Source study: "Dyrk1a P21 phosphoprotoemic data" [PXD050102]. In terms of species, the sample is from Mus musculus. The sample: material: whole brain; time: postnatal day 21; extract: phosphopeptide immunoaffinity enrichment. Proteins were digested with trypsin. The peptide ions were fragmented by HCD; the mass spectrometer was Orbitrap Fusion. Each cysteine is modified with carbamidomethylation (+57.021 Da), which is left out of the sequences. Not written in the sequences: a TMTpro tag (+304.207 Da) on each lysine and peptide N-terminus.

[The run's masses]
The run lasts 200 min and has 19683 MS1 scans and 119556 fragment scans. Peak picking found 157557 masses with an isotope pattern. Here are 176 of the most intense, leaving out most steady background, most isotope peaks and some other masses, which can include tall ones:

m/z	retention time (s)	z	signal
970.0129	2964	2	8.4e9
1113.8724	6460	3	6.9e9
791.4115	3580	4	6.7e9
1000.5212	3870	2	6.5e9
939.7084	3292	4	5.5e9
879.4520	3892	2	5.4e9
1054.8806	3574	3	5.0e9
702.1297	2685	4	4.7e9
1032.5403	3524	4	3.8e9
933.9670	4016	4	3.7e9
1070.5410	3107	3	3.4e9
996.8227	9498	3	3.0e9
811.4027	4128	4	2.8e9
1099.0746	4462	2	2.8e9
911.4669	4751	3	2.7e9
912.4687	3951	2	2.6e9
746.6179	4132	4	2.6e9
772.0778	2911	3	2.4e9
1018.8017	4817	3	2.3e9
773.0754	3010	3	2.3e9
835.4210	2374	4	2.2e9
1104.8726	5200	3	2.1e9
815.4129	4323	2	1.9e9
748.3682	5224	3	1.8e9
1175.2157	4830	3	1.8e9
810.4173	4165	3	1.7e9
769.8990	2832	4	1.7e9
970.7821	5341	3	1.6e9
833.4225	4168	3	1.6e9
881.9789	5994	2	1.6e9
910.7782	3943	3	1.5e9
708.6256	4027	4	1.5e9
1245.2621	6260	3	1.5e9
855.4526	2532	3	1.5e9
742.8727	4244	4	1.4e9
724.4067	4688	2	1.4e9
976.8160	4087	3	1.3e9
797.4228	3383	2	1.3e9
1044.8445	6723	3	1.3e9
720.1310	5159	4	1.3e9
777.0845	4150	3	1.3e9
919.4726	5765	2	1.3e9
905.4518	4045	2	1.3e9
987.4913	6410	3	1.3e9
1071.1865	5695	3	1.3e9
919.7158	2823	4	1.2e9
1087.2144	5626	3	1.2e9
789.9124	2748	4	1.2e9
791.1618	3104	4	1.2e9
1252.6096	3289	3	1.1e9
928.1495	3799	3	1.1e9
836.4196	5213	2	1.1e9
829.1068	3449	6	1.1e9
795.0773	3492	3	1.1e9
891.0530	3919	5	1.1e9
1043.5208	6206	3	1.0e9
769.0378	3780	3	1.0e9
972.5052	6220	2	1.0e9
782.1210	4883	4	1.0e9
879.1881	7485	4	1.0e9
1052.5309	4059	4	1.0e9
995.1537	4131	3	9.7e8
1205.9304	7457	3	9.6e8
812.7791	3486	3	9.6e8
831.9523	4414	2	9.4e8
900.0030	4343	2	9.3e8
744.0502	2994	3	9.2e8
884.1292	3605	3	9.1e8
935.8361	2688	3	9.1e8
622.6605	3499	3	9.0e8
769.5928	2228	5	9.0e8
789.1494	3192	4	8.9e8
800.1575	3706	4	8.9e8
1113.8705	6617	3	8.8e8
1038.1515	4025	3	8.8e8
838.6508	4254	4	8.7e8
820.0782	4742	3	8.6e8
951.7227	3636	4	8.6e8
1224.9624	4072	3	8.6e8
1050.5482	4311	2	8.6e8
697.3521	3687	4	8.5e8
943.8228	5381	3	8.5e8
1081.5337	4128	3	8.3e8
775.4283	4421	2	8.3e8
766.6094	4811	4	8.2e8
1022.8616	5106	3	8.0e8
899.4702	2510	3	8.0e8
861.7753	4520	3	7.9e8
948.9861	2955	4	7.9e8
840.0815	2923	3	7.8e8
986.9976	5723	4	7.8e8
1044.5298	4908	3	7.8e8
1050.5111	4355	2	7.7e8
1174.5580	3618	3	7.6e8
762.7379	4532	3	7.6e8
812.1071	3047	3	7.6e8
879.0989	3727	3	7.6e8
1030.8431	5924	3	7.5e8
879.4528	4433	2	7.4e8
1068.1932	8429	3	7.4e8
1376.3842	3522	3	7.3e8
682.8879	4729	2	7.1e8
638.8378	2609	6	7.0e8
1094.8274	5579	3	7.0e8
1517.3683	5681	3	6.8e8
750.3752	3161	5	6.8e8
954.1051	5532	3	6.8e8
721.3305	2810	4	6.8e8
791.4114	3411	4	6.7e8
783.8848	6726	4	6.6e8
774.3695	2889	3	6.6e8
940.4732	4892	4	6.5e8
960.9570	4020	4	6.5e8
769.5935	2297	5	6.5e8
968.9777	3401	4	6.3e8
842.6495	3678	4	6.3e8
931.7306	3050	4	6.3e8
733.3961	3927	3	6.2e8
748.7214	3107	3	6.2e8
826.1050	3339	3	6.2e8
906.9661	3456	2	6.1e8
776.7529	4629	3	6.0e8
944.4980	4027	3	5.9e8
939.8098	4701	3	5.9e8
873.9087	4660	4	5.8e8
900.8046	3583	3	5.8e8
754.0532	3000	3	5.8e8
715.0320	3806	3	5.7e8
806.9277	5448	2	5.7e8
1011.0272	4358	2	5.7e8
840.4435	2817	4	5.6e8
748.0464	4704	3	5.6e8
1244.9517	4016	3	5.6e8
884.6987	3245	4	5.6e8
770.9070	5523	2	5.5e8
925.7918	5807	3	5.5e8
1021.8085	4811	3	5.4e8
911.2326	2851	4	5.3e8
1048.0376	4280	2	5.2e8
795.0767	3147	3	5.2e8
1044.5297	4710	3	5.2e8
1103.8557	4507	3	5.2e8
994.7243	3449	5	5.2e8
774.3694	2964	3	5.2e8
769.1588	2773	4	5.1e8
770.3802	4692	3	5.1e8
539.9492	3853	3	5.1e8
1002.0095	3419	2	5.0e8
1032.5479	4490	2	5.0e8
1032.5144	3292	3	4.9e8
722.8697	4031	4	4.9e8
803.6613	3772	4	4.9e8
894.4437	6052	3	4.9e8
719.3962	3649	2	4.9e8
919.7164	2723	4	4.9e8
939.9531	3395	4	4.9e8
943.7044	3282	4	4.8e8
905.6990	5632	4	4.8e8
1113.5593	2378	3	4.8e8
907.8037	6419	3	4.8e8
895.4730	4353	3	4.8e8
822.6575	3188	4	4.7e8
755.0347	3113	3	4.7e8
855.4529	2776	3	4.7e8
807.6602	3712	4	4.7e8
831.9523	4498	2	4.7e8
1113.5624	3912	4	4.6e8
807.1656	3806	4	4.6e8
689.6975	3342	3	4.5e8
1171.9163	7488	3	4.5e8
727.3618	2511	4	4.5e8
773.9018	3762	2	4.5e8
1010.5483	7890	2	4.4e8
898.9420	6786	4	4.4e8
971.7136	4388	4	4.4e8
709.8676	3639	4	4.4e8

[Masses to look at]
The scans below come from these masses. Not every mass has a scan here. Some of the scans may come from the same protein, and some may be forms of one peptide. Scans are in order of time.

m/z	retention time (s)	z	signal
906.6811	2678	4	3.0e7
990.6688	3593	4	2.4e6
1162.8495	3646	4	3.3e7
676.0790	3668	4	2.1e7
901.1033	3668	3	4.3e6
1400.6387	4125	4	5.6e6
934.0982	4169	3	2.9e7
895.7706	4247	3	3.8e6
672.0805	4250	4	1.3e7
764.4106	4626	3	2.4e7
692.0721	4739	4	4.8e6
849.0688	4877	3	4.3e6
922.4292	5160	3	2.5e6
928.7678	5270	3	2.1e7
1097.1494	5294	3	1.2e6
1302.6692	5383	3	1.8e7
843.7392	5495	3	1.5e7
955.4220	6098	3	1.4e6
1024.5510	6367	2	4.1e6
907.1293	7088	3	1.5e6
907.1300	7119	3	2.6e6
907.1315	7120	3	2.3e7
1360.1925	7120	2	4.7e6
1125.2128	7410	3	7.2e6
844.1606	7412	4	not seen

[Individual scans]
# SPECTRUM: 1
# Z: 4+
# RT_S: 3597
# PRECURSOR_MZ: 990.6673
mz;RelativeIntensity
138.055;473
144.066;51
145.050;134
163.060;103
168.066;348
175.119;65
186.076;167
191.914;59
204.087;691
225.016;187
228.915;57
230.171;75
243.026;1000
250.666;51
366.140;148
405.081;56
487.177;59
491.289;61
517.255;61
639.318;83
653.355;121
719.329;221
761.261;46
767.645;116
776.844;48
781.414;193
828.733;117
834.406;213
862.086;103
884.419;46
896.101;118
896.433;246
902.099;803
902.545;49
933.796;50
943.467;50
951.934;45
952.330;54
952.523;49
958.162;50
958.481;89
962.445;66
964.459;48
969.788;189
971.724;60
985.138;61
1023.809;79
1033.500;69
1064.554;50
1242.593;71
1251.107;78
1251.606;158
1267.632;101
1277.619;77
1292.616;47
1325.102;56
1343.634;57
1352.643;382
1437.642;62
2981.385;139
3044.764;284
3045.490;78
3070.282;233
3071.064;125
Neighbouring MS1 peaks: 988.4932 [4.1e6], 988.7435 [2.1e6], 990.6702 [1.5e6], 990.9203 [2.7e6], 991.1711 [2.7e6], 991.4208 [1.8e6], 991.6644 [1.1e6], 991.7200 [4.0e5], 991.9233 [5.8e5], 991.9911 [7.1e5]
Annotated peaks: no assignments
Peptide candidates: no peptide assigned

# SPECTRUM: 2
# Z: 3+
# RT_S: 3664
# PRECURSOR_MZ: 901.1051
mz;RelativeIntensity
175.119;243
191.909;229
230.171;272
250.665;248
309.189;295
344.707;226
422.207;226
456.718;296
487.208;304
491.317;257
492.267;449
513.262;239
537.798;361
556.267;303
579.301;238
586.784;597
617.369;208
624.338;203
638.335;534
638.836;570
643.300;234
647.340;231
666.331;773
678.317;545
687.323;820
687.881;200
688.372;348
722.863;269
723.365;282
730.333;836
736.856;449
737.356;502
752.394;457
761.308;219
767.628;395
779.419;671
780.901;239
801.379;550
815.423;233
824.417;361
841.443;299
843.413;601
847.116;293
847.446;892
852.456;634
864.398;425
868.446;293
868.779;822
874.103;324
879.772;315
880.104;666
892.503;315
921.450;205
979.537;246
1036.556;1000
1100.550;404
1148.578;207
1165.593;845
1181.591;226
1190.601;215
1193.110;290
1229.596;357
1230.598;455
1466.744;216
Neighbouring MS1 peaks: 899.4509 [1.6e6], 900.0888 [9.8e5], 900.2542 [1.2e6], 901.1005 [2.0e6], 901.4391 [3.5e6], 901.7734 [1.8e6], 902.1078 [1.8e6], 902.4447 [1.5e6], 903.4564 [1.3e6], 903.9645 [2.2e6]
Annotated peaks:
y10-CH4SO 1036.56
y11-CH4SO 1165.59
y6 730.33
p-H3PO4+++ 13C 868.78
b10++ 687.32
y6-CH4SO 666.33
y7-CH4SO 779.42
p-CH4SO+++ 13C 880.10
b5 843.41
b8++ 586.78
b10-H3PO4++ 13C 638.84
b12++ 801.38
b10-H2O++ 678.32
b10-H3PO4++ 638.34
b11++ 13C 737.36
b12-H3PO4++ 752.39
y11 13C 1230.60
y4-CH4SO 492.27
b11++ 736.86
b14-H2O++ 864.40
y10 1100.55
b8-H3PO4++ 537.80
b14-H3PO4++ 824.42
y11 1229.60
p-CH4SO+++ 879.77
y8-CH4SO 892.50
y4 556.27
b6-H2O++ 456.72
b3-H3PO4++ 309.19
p-H3PO4+++ 868.45
y9-CH4SO 979.54
y1 175.12
b13-H3PO4++ 780.90
b7-H2O++ 513.26
y5-CH4SO 579.30
y5 643.30
b4-H3PO4++ 344.71
b5++ 422.21
b3-H3PO4 617.37
Peptide candidates:
* RSS(ph)AGSLESNVEGSIISSPHM(ox)R (moderate)
* RS(ph)SAGSLESNVEGSIISSPHM(ox)R (very low)
Source protein: IQ motif and Sec7 domain 1 (Iqsec1, E9PUA3)

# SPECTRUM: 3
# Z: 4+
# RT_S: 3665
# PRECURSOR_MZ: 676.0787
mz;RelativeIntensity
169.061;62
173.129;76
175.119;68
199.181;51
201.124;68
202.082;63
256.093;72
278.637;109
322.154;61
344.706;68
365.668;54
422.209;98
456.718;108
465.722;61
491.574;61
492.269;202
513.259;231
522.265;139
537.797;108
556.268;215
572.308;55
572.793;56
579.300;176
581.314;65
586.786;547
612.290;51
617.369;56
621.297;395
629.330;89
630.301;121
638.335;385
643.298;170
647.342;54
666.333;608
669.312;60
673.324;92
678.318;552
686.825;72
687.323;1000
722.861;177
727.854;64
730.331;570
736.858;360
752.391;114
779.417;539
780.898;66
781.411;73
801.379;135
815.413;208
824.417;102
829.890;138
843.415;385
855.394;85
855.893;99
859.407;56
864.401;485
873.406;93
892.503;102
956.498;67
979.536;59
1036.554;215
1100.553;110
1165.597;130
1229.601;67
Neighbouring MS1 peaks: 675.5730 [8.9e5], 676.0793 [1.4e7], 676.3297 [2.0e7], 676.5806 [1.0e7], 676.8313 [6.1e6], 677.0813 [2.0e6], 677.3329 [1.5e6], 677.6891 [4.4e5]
Annotated peaks:
b10++ 687.32
y6-CH4SO 666.33
y6 730.33
b10-H2O++ 678.32
b8++ 586.79
y7-CH4SO 779.42
b14-H2O++ 864.40
b9-H2O++ 621.30
b10-H3PO4++ 638.34
b11++ 736.86
b7-H2O++ 513.26
y4 556.27
y10-CH4SO 1036.55
y4-CH4SO 492.27
y5-CH4SO 579.30
y5 643.30
b7++ 522.27
b13++ 829.89
b12++ 801.38
y11-CH4SO 1165.60
b9++ 630.30
b12-H3PO4++ 752.39
y10 1100.55
y4++ 278.64
b6-H2O++ 456.72
b8-H3PO4++ 537.80
y8-CH4SO 892.50
b14-H3PO4++ 824.42
b5++ 422.21
b14++ 873.41
SL-CO internal 173.13
SL internal 201.12
b4-H3PO4++ 344.71
y1 175.12
y11 1229.60
y8 956.50
b13-H3PO4++ 780.90
b9-H3PO4++ 581.31
b11-H2O++ 727.85
SN internal 202.08
b6++ 465.72
y2 322.15
y9-CH4SO 979.54
b3-H3PO4 617.37
y6++ 365.67
Peptide candidates:
* RSS(ph)AGSLESNVEGSIISSPHM(ox)R (low)
* RS(ph)SAGSLESNVEGSIISSPHM(ox)R (low)
* RSSAGS(ph)LESNVEGSIISSPHM(ox)R (very low)
Source protein: IQ motif and Sec7 domain 1 (Iqsec1, E9PUA3)

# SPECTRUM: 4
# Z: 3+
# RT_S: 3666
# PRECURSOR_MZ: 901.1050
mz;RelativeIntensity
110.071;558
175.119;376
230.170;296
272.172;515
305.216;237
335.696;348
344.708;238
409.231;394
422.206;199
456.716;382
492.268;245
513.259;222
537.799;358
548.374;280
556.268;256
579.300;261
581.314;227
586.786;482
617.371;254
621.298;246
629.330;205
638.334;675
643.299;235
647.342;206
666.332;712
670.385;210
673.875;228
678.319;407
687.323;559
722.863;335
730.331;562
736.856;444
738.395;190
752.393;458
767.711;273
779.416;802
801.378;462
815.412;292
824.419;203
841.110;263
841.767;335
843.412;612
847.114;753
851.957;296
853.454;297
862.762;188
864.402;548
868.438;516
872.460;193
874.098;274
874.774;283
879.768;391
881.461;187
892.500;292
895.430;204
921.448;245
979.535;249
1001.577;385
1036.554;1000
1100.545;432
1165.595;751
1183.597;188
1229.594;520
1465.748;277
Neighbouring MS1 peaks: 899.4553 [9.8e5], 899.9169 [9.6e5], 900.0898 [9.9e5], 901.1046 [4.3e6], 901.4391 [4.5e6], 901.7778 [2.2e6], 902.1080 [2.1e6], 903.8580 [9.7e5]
Annotated peaks:
y10-CH4SO 1036.55
y7-CH4SO 779.42
y11-CH4SO 1165.60
y6-CH4SO 666.33
b10-H3PO4++ 638.33
b5 843.41
y6 730.33
b10++ 687.32
imm H 110.07
b14-H2O++ 864.40
y11 1229.59
p-H3PO4+++ 868.44
b8++ 586.79
b12++ 801.38
b12-H3PO4++ 752.39
b11++ 736.86
y10 1100.55
b10-H2O++ 678.32
p-CH4SO+++ 879.77
b6-H2O++ 456.72
y1 175.12
b8-H3PO4++ 537.80
y8-CH4SO 892.50
a5 815.41
y14-CH4SO 1465.75
y5-CH4SO 579.30
y4 556.27
b3-H3PO4 617.37
y9-CH4SO 979.54
b9-H2O++ 621.30
y4-CH4SO 492.27
b4-H3PO4++ 344.71
whole tag 305.22
y5 643.30
b9-H3PO4++ 581.31
b7-H2O++ 513.26
p-NH3+++ 895.43
b14-H3PO4++ 824.42
b5++ 422.21
Peptide candidates:
* RSS(ph)AGSLESNVEGSIISSPHM(ox)R (low)
* RS(ph)SAGSLESNVEGSIISSPHM(ox)R (low)
Source protein: IQ motif and Sec7 domain 1 (Iqsec1, E9PUA3)

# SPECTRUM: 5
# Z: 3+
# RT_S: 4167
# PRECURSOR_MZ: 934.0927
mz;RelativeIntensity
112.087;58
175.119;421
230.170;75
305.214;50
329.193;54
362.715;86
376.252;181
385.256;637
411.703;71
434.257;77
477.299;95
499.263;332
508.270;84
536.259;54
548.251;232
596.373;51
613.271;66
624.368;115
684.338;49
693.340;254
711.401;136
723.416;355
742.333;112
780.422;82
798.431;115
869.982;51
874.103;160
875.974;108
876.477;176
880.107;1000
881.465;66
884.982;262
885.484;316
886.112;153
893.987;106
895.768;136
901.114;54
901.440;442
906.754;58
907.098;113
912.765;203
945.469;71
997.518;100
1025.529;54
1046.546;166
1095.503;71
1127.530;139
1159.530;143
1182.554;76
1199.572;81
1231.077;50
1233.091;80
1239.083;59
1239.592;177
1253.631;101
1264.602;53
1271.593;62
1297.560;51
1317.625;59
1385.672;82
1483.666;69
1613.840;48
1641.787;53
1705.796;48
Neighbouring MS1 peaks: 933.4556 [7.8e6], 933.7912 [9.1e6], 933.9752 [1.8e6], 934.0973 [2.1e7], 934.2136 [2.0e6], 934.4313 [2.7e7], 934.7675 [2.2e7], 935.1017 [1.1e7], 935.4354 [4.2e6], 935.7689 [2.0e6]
Annotated peaks:
y3 385.26
p-H3PO4+++ 901.44
y1 175.12
y10-H3PO4++ 499.26
y14-H3PO4++ 693.34
y10++ 548.25
p-CH4SO+++ 912.77
b1 376.25
b21-H3PO4++ 1159.53
b4 711.40
b5 798.43
b3 624.37
y14++ 742.33
b10-CH4SO 1253.63
y10-H3PO4 997.52
b2 477.30
y7-H3PO4++ 362.72
y14-H3PO4 1385.67
b5-H2O 780.42
y12-H3PO4 1199.57
y10 1095.50
y7++ 411.70
b6 945.47
y14 1483.67
b6-CH4SO 881.47
b10 1317.63
imm R-NH3 112.09
b8-CH4SO 1025.53
b23-H3PO4++ 1264.60
b14-CH4SO 1641.79
y12 1297.56
a3 596.37
whole tag 305.21
b14 1705.80
Peptide candidates:
* ATFSSM(ox)SGLDSVSDSGEGRGS(ph)PLR (very high)
Source protein: LIM domain only 7 (Lmo7, A0AAQ4VMW3)

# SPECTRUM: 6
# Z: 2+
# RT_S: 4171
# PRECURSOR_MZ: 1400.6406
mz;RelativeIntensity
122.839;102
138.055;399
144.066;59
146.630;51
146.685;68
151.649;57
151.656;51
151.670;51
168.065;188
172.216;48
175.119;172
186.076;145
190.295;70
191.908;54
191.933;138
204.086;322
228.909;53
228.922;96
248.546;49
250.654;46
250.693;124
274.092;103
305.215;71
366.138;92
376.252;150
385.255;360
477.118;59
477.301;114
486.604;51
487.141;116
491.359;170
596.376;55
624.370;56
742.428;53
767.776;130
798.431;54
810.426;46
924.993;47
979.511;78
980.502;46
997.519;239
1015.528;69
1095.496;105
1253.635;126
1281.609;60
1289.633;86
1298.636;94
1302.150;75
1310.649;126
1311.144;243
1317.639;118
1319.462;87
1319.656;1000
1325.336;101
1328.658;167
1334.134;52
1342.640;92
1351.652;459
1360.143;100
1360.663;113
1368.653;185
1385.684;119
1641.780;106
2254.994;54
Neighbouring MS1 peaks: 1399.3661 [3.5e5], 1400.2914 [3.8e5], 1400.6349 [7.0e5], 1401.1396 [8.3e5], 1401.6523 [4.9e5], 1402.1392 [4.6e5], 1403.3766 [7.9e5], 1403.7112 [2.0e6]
Same neutral mass as scan 5, in a different charge state and at about the same time. Recurring here: that scan's b1, b2, b3, b5, b10, y1, y3 and y10.
Annotated peaks:
p-H3PO4++ 1351.65
y3 385.26
y10-H3PO4 997.52
p-CH4SO++ 1368.65
y1 175.12
b1 376.25
b10-CH4SO 1253.64
y14-H3PO4 1385.68
b10 1317.64
b2 477.30
y10 1095.50
y13-H3PO4 1298.64
a10 1289.63
whole tag 305.22
b3 624.37
a3 596.38
b5 798.43
Peptide candidates:
* ATFSSM(ox)SGLDSVSDSGEGRGS(ph)PLR (moderate)
* ATFSSM(ox)SGLDSVSDS(ph)GEGRGSPLR (very low)
Source protein: LIM domain only 7 (Lmo7, A0AAQ4VMW3)

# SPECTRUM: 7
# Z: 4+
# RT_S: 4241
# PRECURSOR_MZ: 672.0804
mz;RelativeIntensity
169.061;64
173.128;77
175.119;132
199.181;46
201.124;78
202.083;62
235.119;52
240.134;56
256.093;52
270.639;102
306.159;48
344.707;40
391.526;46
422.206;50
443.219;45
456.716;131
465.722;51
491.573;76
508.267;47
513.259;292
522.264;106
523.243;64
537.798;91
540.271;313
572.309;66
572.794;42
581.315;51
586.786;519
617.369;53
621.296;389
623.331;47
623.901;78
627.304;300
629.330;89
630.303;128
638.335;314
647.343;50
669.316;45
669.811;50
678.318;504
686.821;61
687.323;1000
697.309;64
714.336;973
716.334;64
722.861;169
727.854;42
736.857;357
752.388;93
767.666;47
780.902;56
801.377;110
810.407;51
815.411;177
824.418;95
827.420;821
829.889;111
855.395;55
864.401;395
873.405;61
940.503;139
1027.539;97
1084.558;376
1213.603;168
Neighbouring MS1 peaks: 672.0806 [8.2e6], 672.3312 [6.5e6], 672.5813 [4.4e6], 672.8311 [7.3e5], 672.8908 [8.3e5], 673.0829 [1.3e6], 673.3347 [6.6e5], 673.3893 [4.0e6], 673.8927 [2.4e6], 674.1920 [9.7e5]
Annotated peaks:
b10++ 687.32
y6 714.34
y7 827.42
b8++ 586.79
b10-H2O++ 678.32
b14-H2O++ 864.40
b9-H2O++ 621.30
y10 1084.56
b11++ 736.86
b10-H3PO4++ 638.34
y4 540.27
y5 627.30
b7-H2O++ 513.26
y11 1213.60
y8 940.50
y1 175.12
b6-H2O++ 456.72
b9++ 630.30
b13++ 829.89
b12++ 801.38
b7++ 522.26
y4++ 270.64
y9 1027.54
b14-H3PO4++ 824.42
b12-H3PO4++ 752.39
b8-H3PO4++ 537.80
SL internal 201.12
SL-CO internal 173.13
y4-NH3 523.24
y6-NH3 697.31
SN internal 202.08
b14++ 873.41
b13-H3PO4++ 780.90
b3-H3PO4 617.37
PH internal 235.12
b6++ 465.72
b9-H3PO4++ 581.32
b5++ 422.21
y2 306.16
y3 443.22
b11-H2O++ 727.85
b4-H3PO4++ 344.71
Peptide candidates:
* RS(ph)SAGSLESNVEGSIISSPHMR (low)
* RSS(ph)AGSLESNVEGSIISSPHMR (low)
Source protein: IQ motif and Sec7 domain 1 (Iqsec1, E9PUA3)

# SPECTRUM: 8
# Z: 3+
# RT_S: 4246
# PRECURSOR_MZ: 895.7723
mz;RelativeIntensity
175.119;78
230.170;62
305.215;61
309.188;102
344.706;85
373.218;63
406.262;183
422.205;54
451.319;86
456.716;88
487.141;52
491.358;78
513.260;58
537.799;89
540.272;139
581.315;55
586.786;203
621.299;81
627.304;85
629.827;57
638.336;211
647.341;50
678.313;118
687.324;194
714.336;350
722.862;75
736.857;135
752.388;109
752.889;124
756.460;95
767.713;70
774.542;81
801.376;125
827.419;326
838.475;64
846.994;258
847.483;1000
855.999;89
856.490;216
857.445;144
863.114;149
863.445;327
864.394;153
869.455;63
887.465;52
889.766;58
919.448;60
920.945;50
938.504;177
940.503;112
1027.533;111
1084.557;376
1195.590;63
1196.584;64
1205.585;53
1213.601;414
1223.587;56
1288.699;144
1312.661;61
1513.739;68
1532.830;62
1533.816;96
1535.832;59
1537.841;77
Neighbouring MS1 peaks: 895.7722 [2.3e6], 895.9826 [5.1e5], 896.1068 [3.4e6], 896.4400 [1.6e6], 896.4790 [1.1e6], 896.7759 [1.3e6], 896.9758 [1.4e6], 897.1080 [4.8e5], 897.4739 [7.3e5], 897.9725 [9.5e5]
Annotated peaks:
y11 1213.60
y10 1084.56
y6 714.34
p-H3PO4+++ 13C 863.45
y7 827.42
b10-H3PO4++ 638.34
b8++ 586.79
b10++ 687.32
b14-H2O++ 864.39
p-H3PO4+++ 863.11
y4 540.27
b11++ 736.86
b12++ 801.38
b12-H3PO4++ 13C 752.89
b10-H2O++ 678.31
y8 940.50
y9 1027.53
b12-H3PO4++ 752.39
b3-H3PO4++ 309.19
b8-H3PO4++ 537.80
b6-H2O++ 456.72
b4-H3PO4++ 344.71
y5 627.30
b9-H2O++ 621.30
y1 175.12
y14 1513.74
y11-NH3 1196.58
b5-H3PO4++ 373.22
y11-H2O 1195.59
y12 1312.66
whole tag 305.22
b7-H2O++ 513.26
p-H2O+++ 889.77
b9-H3PO4++ 581.32
b5++ 422.21
b15-H2O++ 920.95
Peptide candidates:
* RS(ph)SAGSLESNVEGSIISSPHMR (low)
* RSS(ph)AGSLESNVEGSIISSPHMR (low)
Source protein: IQ motif and Sec7 domain 1 (Iqsec1, E9PUA3)

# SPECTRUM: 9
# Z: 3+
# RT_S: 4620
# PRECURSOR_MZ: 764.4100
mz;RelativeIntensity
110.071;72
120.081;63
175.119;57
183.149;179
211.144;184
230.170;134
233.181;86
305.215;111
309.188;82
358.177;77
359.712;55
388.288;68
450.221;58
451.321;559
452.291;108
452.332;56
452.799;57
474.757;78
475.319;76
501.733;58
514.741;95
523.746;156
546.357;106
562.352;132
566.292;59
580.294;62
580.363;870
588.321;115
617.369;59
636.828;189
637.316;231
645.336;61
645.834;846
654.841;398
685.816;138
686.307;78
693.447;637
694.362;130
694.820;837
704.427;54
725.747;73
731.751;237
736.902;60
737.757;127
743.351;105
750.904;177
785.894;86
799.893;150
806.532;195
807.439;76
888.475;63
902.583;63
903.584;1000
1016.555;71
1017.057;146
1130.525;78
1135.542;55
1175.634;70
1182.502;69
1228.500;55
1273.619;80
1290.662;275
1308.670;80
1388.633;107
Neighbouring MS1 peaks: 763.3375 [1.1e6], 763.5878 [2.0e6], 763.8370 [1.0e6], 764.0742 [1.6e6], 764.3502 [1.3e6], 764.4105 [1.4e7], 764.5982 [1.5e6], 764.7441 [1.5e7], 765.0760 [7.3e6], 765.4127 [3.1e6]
Annotated peaks:
y5 903.58
y2 580.36
b9-H3PO4++ 645.83
b9++ 694.82
y3 693.45
y1 451.32
b9-H3PO4 1290.66
p-H3PO4+++ 731.75
b8++ 637.32
y4 806.53
PL internal 211.14
PL-CO internal 183.15
b11-H3PO4++ 750.90
b6++ 523.75
b11++ 799.89
b9-H2O++ 685.82
y2-H2O 562.35
b10-H3PO4++ 694.36
b8-H3PO4++ 588.32
whole tag 305.22
b9 1388.63
b10++ 743.35
b6-H2O++ 514.74
b3-H3PO4++ 309.19
b8 1273.62
b6-H3PO4++ 474.76
b9-NH3++ 686.31
b3++ 358.18
b12-H3PO4++ 807.44
b8-H3PO4 1175.63
b7++ 580.29
b3-H3PO4 617.37
b5-H2O++ 450.22
b4-H3PO4++ 359.71
Peptide candidates:
* SRS(ph)TTELNDPLIEK (low)
* S(ph)RSTTELNDPLIEK (low)
Source protein: LIM domain only 7 (Lmo7, A0AAQ4VMW3)

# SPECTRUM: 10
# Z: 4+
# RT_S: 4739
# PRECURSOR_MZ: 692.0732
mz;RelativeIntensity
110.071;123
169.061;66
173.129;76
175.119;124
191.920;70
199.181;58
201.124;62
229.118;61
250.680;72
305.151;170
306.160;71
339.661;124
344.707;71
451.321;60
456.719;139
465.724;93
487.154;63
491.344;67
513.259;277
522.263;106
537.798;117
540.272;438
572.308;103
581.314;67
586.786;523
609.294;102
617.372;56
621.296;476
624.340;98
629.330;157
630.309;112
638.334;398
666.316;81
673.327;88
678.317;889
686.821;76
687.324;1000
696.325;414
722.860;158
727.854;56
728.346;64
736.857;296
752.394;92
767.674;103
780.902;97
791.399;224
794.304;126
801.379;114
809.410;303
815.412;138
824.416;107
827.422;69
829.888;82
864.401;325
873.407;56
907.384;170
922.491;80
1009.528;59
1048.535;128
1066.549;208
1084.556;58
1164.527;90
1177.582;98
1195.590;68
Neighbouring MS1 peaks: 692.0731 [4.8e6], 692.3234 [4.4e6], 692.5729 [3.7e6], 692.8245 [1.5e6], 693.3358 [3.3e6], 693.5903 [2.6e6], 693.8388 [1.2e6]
Annotated peaks:
b10++ 687.32
b10-H2O++ 678.32
b8++ 586.79
b9-H2O++ 621.30
y4 540.27
y6-H3PO4 696.33
b10-H3PO4++ 638.33
y7-H3PO4 809.41
b11++ 736.86
b7-H2O++ 513.26
y10-H3PO4 1066.55
y5-H3PO4++ 305.15
y7 907.38
b6-H2O++ 456.72
y6 794.30
y1 175.12
imm H 110.07
b8-H3PO4++ 537.80
b12++ 801.38
b9++ 630.31
b14-H3PO4++ 824.42
b7++ 522.26
y5-H3PO4 609.29
b13-H3PO4++ 780.90
b6++ 465.72
b12-H3PO4++ 752.39
y10 1164.53
b13++ 829.89
y8-H3PO4 922.49
SL-CO internal 173.13
y2 306.16
b4-H3PO4++ 344.71
y11-H3PO4 1195.59
b9-H3PO4++ 581.31
b11-NH3++ 728.35
SL internal 201.12
VE internal 229.12
y9-H3PO4 1009.53
b3-H3PO4 617.37
b11-H2O++ 727.85
b14++ 873.41
Peptide candidates:
* RS(ph)SAGSLESNVEGSIISS(ph)PHMR (low)
* RSS(ph)AGSLESNVEGSIISS(ph)PHMR (low)
* RSSAGS(ph)LESNVEGSIISS(ph)PHMR (very low)
Source protein: IQ motif and Sec7 domain 1 (Iqsec1, E9PUA3)

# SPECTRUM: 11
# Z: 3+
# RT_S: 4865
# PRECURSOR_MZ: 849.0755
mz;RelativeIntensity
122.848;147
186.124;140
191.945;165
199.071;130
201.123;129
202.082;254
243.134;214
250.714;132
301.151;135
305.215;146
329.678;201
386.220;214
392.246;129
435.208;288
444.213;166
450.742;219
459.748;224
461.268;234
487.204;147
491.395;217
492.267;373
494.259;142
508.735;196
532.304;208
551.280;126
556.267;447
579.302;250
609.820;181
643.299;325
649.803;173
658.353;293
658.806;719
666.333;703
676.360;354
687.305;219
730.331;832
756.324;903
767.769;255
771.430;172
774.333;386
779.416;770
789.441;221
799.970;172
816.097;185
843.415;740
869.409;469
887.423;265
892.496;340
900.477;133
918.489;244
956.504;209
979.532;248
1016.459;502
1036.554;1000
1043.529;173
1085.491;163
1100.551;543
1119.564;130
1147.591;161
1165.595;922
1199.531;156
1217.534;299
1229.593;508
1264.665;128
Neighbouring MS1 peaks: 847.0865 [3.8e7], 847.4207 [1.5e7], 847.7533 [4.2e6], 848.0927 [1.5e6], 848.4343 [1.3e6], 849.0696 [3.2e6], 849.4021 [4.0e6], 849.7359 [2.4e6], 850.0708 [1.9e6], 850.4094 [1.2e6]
Annotated peaks:
y10-CH4SO 1036.55
y11-CH4SO 1165.60
b5-H2O 756.32
y6 730.33
y7-CH4SO 779.42
y7 843.42
y6-CH4SO 666.33
y10 1100.55
y11 1229.59
b7 1016.46
b6-H2O 869.41
y4 556.27
b5 774.33
y4-CH4SO 492.27
b5-H3PO4 676.36
y8-CH4SO 892.50
y5 643.30
b9 1217.53
b6 887.42
SN internal 202.08
y5-CH4SO 579.30
y9-CH4SO 979.53
b7-H3PO4 918.49
b2-H3PO4 461.27
b6-H3PO4 789.44
b4 687.31
LE internal 243.13
y8 956.50
b3-H3PO4 532.30
y9 1043.53
b8-H2O 1085.49
b9-H2O 1199.53
whole tag 305.22
SNV internal 301.15
b9-H3PO4 1119.56
b1 392.25
SL internal 201.12
y12-CH4SO 1264.67
Peptide candidates:
* SS(ph)AGSLESNVEGSIISSPHM(ox)R (high)
* S(ph)SAGSLESNVEGSIISSPHM(ox)R (very low)
Source protein: IQ motif and Sec7 domain 1 (Iqsec1, E9PUA3)

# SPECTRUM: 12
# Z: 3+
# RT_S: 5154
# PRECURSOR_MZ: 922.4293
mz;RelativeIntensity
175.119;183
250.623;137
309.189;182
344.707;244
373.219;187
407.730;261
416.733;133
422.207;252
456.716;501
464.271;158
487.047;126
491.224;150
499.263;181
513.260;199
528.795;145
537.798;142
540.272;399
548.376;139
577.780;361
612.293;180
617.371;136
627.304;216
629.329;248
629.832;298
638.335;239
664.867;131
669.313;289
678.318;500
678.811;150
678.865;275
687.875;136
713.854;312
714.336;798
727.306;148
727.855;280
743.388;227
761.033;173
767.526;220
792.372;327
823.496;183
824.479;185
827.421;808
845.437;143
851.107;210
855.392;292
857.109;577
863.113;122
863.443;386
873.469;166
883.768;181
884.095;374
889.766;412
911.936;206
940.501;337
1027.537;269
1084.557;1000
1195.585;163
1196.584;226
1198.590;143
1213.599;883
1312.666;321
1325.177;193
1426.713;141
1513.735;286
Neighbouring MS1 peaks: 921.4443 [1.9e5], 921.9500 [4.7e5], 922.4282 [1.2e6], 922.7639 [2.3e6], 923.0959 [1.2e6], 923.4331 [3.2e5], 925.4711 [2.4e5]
Annotated peaks:
y10 1084.56
y11 1213.60
y7 827.42
y6 714.34
b6-H3PO4++ 456.72
b10-H3PO4++ 678.32
p-H3PO4+++ 889.77
y4 540.27
b8-H3PO4++ 577.78
y8 940.50
b12-H3PO4++ 792.37
y12 1312.67
y13++ 713.85
y14 1513.74
b11-H3PO4++ 727.86
y9 1027.54
b5++ 422.21
b4-H3PO4++ 344.71
y11-NH3 1196.58
y5 627.30
b7-H3PO4++ 513.26
b5-H3PO4++ 373.22
y1 175.12
b3-H3PO4++ 309.19
y11-H2O 1195.59
b10++ 727.31
y13 1426.71
b3-H3PO4 617.37
Peptide candidates:
* RSS(ph)AGS(ph)LESNVEGSIISSPHMR (moderate)
* RS(ph)SAGS(ph)LESNVEGSIISSPHMR (very low)
Source protein: IQ motif and Sec7 domain 1 (Iqsec1, E9PUA3)

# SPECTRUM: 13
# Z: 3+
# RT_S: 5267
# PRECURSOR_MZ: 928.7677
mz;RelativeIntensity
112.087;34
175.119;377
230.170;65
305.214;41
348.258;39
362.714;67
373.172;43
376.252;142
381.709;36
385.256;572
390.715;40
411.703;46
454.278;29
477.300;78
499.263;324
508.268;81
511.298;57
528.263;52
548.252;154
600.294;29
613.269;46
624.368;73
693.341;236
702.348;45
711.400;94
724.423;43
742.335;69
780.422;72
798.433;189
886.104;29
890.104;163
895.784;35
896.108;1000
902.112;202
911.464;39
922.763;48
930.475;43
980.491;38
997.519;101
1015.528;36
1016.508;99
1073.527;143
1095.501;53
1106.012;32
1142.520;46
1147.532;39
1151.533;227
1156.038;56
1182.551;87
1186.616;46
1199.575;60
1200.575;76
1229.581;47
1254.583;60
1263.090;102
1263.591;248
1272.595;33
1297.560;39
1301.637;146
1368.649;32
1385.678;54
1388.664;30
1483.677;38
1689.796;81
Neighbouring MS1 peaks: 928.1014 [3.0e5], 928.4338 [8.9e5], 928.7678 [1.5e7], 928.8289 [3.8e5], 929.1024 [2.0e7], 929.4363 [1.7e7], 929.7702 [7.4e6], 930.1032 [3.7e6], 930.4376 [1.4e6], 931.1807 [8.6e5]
Relative to scan 5, the neutral mass is about 15.98 Da lighter. The peaks in common include scan 5's b5, y1, y3, y7++, y10, y10++, y12 and y14++. Shifted by that mass: scan 5's b10 to 1301.64, b14 to 1689.80.
Annotated peaks:
p-H3PO4+++ 896.11
y3 385.26
y1 175.12
y10-H3PO4++ 499.26
y14-H3PO4++ 693.34
b21-H3PO4++ 1151.53
b5 798.43
y10++ 548.25
b10 1301.64
b8 1073.53
b1 376.25
y10-H3PO4 997.52
b7 1016.51
b4 711.40
b14 1689.80
b2 477.30
y12-H3PO4 13C 1200.58
b3 624.37
b5-H2O 780.42
y14++ 742.34
y7-H3PO4++ 362.71
y12-H3PO4 1199.58
y5-H3PO4 511.30
y23-H3PO4++ 1156.04
y14-H3PO4 1385.68
y10 1095.50
p-H2O+++ 922.76
b9 1186.62
y7++ 411.70
y7-H3PO4 724.42
SGLD internal 373.17
whole tag 305.21
a1 348.26
b6-H2O 911.46
y12 1297.56
imm R-NH3 112.09
b11 1388.66
y4-H3PO4 454.28
y12-H3PO4++ 600.29
Peptide candidates:
* ATFSSMSGLDSVSDSGEGRGS(ph)PLR (very high)
Source protein: LIM domain only 7 (Lmo7, A0AAQ4VMW3)

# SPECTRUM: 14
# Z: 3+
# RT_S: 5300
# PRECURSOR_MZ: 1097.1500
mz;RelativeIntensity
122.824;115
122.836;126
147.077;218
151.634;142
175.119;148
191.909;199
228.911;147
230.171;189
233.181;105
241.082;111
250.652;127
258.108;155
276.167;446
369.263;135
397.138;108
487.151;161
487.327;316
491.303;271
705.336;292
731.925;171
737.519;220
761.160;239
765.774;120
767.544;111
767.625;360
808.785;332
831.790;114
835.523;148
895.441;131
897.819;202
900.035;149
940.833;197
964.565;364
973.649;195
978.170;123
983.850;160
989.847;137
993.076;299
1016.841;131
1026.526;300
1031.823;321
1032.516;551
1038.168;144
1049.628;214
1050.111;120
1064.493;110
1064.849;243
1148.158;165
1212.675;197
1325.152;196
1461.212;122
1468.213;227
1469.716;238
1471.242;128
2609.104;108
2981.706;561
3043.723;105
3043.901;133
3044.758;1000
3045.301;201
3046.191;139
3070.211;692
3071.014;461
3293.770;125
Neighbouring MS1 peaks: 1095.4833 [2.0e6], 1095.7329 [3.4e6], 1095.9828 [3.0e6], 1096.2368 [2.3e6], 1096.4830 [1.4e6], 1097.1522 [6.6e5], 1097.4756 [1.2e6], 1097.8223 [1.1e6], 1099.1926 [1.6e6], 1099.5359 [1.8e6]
Annotated peaks:
y2 276.17
b3++ 487.33
y5 705.34
b1 737.52
b3 973.65
y1 175.12
b1++ 369.26
p-H3PO4+++ 1064.49
Peptide candidates:
* KVHPFEDS(ph)DS(ph)SEDEVDWQDTR (very low)
* KVHPFEDS(ph)DSS(ph)EDEVDWQDTR (very low)
* KVHPFEDSDS(ph)S(ph)EDEVDWQDTR (very low)
Source protein: Serine/threonine-protein kinase RIO3 (Riok3, Q9DBU3)

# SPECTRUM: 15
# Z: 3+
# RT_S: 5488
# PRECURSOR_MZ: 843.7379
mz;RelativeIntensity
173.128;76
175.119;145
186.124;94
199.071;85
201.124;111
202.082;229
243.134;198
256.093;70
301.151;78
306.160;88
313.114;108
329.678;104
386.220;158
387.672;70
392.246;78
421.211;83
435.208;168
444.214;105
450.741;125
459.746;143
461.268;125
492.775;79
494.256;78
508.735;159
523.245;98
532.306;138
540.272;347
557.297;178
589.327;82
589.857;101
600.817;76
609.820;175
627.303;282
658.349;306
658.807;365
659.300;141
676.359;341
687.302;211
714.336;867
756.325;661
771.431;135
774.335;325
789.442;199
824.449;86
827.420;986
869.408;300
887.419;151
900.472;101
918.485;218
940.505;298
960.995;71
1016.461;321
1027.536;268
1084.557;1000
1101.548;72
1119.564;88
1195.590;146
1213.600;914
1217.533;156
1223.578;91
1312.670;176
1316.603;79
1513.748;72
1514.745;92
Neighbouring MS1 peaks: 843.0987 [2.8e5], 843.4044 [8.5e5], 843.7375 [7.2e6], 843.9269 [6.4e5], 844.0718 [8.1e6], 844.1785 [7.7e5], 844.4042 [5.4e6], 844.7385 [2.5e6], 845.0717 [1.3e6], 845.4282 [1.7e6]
Relative to scan 11, this peptide measures about 16.01 Da lighter. The peaks in common include scan 11's b1, b4, b5, b6, b7 and b9. Shifted by that mass: scan 11's y7 to 827.42, y8 to 940.51, y9 to 1027.54, y10 to 1084.56, y11 to 1213.60.
Annotated peaks:
y10 1084.56
y7 827.42
y11 1213.60
y6 714.34
b5-H2O 756.33
y4 540.27
b5-H3PO4 676.36
b5 774.34
b7 1016.46
b6-H2O 869.41
y8 940.51
y5 627.30
y9 1027.54
SN internal 202.08
b7-H3PO4 918.49
b4 687.30
b6-H3PO4 789.44
LE internal 243.13
y12 1312.67
b9 1217.53
b6 887.42
y11-H2O 1195.59
y1 175.12
b3-H3PO4 532.31
b2-H3PO4 461.27
SL internal 201.12
y4-NH3 523.25
y14 13C 1514.75
b9-H3PO4 1119.56
y2 306.16
b4-H3PO4 589.33
b10 1316.60
SNV internal 301.15
b1 392.25
SL-CO internal 173.13
y14 1513.75
Peptide candidates:
* SS(ph)AGSLESNVEGSIISSPHMR (moderate)
* S(ph)SAGSLESNVEGSIISSPHMR (very low)
Source protein: IQ motif and Sec7 domain 1 (Iqsec1, E9PUA3)

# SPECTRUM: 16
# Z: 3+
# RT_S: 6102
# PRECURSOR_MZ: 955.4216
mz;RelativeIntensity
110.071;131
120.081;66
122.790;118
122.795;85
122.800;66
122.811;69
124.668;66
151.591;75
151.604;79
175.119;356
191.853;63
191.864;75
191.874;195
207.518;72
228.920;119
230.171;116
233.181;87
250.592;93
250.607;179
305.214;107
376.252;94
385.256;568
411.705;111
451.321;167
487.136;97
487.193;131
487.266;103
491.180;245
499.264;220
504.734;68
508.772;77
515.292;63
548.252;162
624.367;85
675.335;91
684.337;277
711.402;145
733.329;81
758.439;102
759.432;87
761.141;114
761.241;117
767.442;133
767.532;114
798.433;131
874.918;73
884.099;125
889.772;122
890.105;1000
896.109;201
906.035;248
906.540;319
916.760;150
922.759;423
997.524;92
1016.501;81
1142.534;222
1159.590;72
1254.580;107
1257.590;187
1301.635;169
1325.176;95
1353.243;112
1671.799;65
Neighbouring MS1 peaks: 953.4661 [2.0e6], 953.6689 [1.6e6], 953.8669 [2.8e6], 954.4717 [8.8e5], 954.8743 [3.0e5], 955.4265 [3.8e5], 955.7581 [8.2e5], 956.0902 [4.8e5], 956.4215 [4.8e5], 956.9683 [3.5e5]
Annotated peaks:
y3 385.26
p-H3PO4+++ 922.76
y1 175.12
y10-H3PO4++ 499.26
b10 1301.64
y10++ 548.25
b4 711.40
b5 798.43
y7++ 411.71
whole tag 305.21
b1 376.25
y10-H3PO4 997.52
b3 624.37
b7 1016.50
y14-H3PO4++ 733.33
y9++ 504.73
imm F 120.08
b14-H3PO4 1671.80
Peptide candidates:
* ATFSSMSGLDSVS(ph)DSGEGRGS(ph)PLR (low)
* ATFSSMSGLDS(ph)VSDSGEGRGS(ph)PLR (low)
Source protein: LIM domain only 7 (Lmo7, A0AAQ4VMW3)

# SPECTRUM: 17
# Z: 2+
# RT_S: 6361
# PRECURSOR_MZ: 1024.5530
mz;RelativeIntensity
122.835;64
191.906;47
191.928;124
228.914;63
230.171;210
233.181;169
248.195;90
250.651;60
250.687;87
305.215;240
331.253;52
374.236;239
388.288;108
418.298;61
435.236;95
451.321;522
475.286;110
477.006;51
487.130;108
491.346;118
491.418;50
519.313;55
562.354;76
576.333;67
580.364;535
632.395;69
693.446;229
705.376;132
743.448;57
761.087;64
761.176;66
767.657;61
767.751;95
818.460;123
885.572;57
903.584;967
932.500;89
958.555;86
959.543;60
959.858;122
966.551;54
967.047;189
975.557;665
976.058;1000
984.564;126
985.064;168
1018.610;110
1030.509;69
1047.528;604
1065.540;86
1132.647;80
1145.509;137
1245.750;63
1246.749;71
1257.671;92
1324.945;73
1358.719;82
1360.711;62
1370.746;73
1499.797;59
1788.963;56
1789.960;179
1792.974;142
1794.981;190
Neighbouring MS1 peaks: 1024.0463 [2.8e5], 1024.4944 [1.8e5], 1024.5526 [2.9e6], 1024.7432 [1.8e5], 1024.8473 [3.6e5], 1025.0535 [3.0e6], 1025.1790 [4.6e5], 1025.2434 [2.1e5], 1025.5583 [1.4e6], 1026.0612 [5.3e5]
Annotated peaks:
p-H3PO4++ 13C 976.06
y5 903.58
p-H3PO4++ 975.56
b7-H3PO4 1047.53
y2 580.36
y1 451.32
whole tag 305.22
y3 693.45
b7 1145.51
b4-H3PO4 705.38
b5-H3PO4 818.46
b2-H3PO4 475.29
y6 1018.61
b9-H3PO4 1257.67
b6-H3PO4 932.50
y7 1132.65
y2-H2O 562.35
b10-H3PO4 1370.75
y8 13C 1246.75
b3-H3PO4 576.33
y8 1245.75
b11-H3PO4 1499.80
y5-H2O 885.57
Peptide candidates:
* S(ph)TTELNDPLIEK (high)
* ST(ph)TELNDPLIEK (very low)
Source protein: LIM domain only 7 (Lmo7, A0AAQ4VMW3)

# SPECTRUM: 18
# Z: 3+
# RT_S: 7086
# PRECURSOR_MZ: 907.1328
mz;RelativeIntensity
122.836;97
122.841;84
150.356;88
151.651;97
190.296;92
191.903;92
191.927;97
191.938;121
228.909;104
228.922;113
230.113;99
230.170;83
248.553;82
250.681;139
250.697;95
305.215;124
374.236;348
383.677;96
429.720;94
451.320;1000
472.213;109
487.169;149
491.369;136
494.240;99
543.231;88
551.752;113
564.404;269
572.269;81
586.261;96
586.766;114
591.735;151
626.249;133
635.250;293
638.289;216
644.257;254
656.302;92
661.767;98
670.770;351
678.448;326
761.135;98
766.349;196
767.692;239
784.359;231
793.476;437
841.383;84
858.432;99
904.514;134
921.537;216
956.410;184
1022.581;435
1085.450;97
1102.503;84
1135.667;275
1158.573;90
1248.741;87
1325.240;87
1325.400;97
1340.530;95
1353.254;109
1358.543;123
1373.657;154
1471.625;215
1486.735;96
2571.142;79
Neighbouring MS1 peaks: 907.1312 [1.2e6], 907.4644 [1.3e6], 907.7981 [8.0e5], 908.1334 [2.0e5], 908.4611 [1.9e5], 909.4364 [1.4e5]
Annotated peaks:
y1 451.32
y4 793.48
y6 1022.58
y3 678.45
y7 1135.67
y2 564.40
b4 784.36
y5 921.54
b3-H2O 638.29
b11 1471.63
b4-H2O 766.35
b6 956.41
b11-H3PO4 1373.66
y5-NH3 904.51
whole tag 305.22
b10 1358.54
b1 472.21
b6-H3PO4 858.43
TQ internal 230.11
b7 1085.45
b12-H3PO4 1486.74
b10-H2O 1340.53
b3 656.30
y8 1248.74
b8-H3PO4 1102.50
b5 841.38
Peptide candidates:
* S(ph)PSQGDEDSALILTQDNLK (very high)
Source protein: Phosphatidylinositol-3-phosphate phosphatase MTMR7 (Mtmr7, Q9Z2C9)

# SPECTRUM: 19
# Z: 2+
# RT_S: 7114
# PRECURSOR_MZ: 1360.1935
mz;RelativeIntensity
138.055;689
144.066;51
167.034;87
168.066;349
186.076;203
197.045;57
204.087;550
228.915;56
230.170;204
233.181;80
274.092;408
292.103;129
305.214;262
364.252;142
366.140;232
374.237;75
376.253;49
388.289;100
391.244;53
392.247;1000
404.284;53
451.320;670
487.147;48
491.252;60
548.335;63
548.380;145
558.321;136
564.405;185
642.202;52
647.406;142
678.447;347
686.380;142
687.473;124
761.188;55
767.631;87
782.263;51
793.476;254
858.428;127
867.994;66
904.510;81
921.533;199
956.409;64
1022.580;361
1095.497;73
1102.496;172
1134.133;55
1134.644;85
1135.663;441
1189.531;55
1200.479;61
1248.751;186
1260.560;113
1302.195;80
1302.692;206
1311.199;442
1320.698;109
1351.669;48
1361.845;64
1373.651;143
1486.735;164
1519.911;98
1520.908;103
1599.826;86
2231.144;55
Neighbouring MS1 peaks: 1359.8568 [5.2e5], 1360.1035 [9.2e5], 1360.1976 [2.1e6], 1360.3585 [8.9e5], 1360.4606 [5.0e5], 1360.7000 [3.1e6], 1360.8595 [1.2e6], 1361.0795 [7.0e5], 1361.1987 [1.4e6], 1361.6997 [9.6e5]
Same neutral mass as scan 18, in a different charge state and at about the same time. A modification may sit on another residue here, which would move the fragments between the two sites. Shared peaks include that scan's y1, y2, y3, y4, y5, y6, y7 and y8.
Annotated peaks:
b1 392.25
y1 451.32
p-H3PO4++ 1311.20
y7 1135.66
y6 1022.58
y3 678.45
whole tag 305.21
y4 793.48
y5 921.53
y8 1248.75
y2 564.41
b8-H3PO4 1102.50
b12-H3PO4 1486.74
b11-H3PO4 1373.65
a1 364.25
b4-H3PO4 686.38
b3-H3PO4 558.32
b6-H3PO4 858.43
b10-H3PO4 1260.56
y11 13C 1520.91
y11 1519.91
b13-H3PO4 1599.83
y5-NH3 904.51
b6 956.41
y9 1361.85
b8 1200.48
b9-H3PO4 1189.53
p-NH3++ 1351.67
Peptide candidates:
* SPS(ph)QGDEDSALILTQDNLK (high)
* S(ph)PSQGDEDSALILTQDNLK (very low)
Source protein: Phosphatidylinositol-3-phosphate phosphatase MTMR7 (Mtmr7, Q9Z2C9)

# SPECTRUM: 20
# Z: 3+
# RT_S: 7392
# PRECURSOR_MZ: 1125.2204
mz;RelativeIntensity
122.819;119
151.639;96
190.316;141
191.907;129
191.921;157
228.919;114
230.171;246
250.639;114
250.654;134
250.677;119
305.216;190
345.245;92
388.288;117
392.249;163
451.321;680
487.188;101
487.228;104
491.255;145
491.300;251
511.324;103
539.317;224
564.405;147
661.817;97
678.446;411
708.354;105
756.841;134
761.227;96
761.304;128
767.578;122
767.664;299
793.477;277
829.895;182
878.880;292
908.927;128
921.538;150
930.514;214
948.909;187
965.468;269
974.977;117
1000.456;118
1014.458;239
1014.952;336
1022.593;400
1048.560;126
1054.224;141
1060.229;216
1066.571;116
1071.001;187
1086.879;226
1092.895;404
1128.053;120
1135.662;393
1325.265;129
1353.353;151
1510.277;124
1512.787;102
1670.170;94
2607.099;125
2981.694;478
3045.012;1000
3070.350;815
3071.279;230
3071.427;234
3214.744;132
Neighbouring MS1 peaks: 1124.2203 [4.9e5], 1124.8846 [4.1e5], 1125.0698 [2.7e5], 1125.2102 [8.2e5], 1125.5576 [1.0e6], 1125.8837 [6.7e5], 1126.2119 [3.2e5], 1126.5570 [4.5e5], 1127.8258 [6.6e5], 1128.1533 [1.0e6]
Compared with scan 18, this peptide measures about 654.26 Da heavier. The peaks in common include scan 18's y1, y2, y3, y4, y5, y6 and y7.
Annotated peaks:
y1 451.32
y3 678.45
y6 1022.59
y7 1135.66
b16-H3PO4++ 13C 1014.95
b13-H3PO4++ 878.88
y4 793.48
b16-H3PO4++ 1014.46
b2 539.32
whole tag 305.22
b17-H3PO4++ 1071.00
b1 392.25
y5 921.54
y2 564.41
b11-H3PO4++ 756.84
a2 511.32
Peptide candidates:
* SFPS(ph)RS(ph)PSQGDEDSALILTQDNLK (low)
* SFPSRS(ph)PS(ph)QGDEDSALILTQDNLK (very low)
* SFPS(ph)RSPS(ph)QGDEDSALILTQDNLK (very low)
Source protein: Phosphatidylinositol-3-phosphate phosphatase MTMR7 (Mtmr7, Q9Z2C9)

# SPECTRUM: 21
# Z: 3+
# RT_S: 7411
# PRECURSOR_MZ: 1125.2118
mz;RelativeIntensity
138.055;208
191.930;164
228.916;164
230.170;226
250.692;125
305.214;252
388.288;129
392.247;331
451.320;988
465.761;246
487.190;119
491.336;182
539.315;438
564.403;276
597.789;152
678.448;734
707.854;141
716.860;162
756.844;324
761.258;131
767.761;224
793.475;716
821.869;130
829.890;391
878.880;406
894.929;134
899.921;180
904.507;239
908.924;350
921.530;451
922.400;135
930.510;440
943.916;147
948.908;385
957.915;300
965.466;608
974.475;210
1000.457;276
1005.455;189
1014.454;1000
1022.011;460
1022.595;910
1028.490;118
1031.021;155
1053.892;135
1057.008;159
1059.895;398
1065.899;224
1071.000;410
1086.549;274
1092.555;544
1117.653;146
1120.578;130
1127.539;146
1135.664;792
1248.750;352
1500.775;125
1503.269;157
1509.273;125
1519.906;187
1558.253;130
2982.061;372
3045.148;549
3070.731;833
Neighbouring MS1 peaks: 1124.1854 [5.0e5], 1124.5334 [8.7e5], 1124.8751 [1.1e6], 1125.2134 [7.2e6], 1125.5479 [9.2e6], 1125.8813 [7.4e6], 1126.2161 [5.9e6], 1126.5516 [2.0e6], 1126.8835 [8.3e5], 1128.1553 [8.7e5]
Relative to scan 18, the neutral mass is about 654.24 Da heavier. Recurring here: scan 18's y1, y2, y3, y4, y5, y7 and y8.
Annotated peaks:
b16-H3PO4++ 1014.45
y1 451.32
y7 1135.66
y3 678.45
y4 793.48
p-H3PO4+++ 1092.56
y5 921.53
b2 539.32
b17-H3PO4++ 1071.00
b13-H3PO4++ 878.88
y8 1248.75
b1 392.25
b11-H3PO4++ 756.84
b15-H3PO4++ 957.92
y2 564.40
whole tag 305.21
y5-NH3 904.51
y11 1519.91
b18-H3PO4++ 1127.54
y7-H2O 1117.65
b14-H3PO4++ 922.40
b6-H3PO4 1028.49
Peptide candidates:
* SFPS(ph)RS(ph)PSQGDEDSALILTQDNLK (moderate)
* SFPSRS(ph)PS(ph)QGDEDSALILTQDNLK (very low)
* SFPS(ph)RSPS(ph)QGDEDSALILTQDNLK (very low)
Source protein: Phosphatidylinositol-3-phosphate phosphatase MTMR7 (Mtmr7, Q9Z2C9)

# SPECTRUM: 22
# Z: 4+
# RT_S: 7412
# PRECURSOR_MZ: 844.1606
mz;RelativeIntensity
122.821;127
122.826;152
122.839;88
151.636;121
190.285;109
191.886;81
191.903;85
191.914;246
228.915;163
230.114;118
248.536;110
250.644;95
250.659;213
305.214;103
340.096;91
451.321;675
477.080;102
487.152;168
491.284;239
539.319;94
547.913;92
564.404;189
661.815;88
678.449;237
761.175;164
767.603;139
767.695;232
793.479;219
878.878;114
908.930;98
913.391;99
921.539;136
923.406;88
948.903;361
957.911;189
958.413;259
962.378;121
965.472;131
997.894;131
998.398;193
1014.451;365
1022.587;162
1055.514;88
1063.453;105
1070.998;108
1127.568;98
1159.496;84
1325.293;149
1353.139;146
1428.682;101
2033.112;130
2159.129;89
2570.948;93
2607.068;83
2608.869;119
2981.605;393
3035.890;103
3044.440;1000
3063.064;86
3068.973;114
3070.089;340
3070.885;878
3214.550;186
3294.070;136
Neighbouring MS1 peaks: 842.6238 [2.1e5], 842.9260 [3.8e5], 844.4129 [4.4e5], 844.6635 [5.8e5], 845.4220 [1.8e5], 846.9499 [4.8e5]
Annotated peaks:
y1 451.32
b16-H3PO4++ 1014.45
b15-H3PO4++ 13C 958.41
y3 678.45
y4 793.48
b15-NH3++ 998.40
y2 564.40
b15-H3PO4++ 957.91
y6 1022.59
y5 921.54
b15-H2O++ 997.89
b14-H2O++ 962.38
b13-H3PO4++ 878.88
b17-H3PO4++ 1071.00
b16++ 1063.45
whole tag 305.21
b2 539.32
Peptide candidates:
* SFPS(ph)RS(ph)PSQGDEDSALILTQDNLK (low)
* SFPSRS(ph)PS(ph)QGDEDSALILTQDNLK (very low)
* SFPS(ph)RSPS(ph)QGDEDSALILTQDNLK (very low)
Source protein: Phosphatidylinositol-3-phosphate phosphatase MTMR7 (Mtmr7, Q9Z2C9)

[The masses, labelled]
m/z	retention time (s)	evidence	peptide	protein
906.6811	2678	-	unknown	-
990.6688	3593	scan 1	unknown	-
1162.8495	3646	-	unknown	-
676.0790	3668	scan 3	RSS(ph)AGSLESNVEGSIISSPHM(ox)R (site uncertain)	Iqsec1
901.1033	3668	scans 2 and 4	RSS(ph)AGSLESNVEGSIISSPHM(ox)R (site uncertain)	Iqsec1
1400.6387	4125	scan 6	ATFSSM(ox)SGLDSVSDSGEGRGS(ph)PLR (site uncertain)	Lmo7
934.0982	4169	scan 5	ATFSSM(ox)SGLDSVSDSGEGRGS(ph)PLR	Lmo7
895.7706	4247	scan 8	RS(ph)SAGSLESNVEGSIISSPHMR (site uncertain)	Iqsec1
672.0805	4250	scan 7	RS(ph)SAGSLESNVEGSIISSPHMR (site uncertain)	Iqsec1
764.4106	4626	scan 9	SRS(ph)TTELNDPLIEK (site uncertain)	Lmo7
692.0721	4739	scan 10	RS(ph)SAGSLESNVEGSIISS(ph)PHMR (site uncertain)	Iqsec1
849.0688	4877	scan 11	SS(ph)AGSLESNVEGSIISSPHM(ox)R (site uncertain)	Iqsec1
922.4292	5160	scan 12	RSS(ph)AGS(ph)LESNVEGSIISSPHMR (site uncertain)	Iqsec1
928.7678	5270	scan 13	ATFSSMSGLDSVSDSGEGRGS(ph)PLR	Lmo7
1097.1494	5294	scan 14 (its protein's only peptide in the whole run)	KVHPFEDS(ph)DS(ph)SEDEVDWQDTR (site uncertain)	Riok3 (rests on one peptide)
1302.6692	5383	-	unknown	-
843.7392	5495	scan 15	SS(ph)AGSLESNVEGSIISSPHMR (site uncertain)	Iqsec1
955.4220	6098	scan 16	ATFSSMSGLDSVS(ph)DSGEGRGS(ph)PLR (site uncertain)	Lmo7
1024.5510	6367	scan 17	S(ph)TTELNDPLIEK (site uncertain)	Lmo7
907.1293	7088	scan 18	S(ph)PSQGDEDSALILTQDNLK	Mtmr7
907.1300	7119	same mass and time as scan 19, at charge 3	SPS(ph)QGDEDSALILTQDNLK (site uncertain)	Mtmr7
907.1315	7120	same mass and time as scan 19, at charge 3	SPS(ph)QGDEDSALILTQDNLK (site uncertain)	Mtmr7
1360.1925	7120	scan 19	SPS(ph)QGDEDSALILTQDNLK (site uncertain)	Mtmr7
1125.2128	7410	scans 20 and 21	SFPS(ph)RS(ph)PSQGDEDSALILTQDNLK (site uncertain)	Mtmr7
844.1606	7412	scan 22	SFPS(ph)RS(ph)PSQGDEDSALILTQDNLK (site uncertain)	Mtmr7

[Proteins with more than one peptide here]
- Scans 2, 3, 4, 7, 8, 10, 11, 12 and 15: 2 peptides of IQ motif and Sec7 domain 1 (Iqsec1, E9PUA3). These scans cover residues 922-943 of its 1099 residues.
- Scans 5, 6, 9, 13, 16 and 17: 3 peptides of LIM domain only 7 (Lmo7, A0AAQ4VMW3). These scans cover residues 1000-1023 and 1458-1471 of its 1713 residues.
- Scans 18, 19, 20, 21 and 22: 2 peptides of Phosphatidylinositol-3-phosphate phosphatase MTMR7 (Mtmr7, Q9Z2C9). These scans cover residues 588-611 of its 660 residues.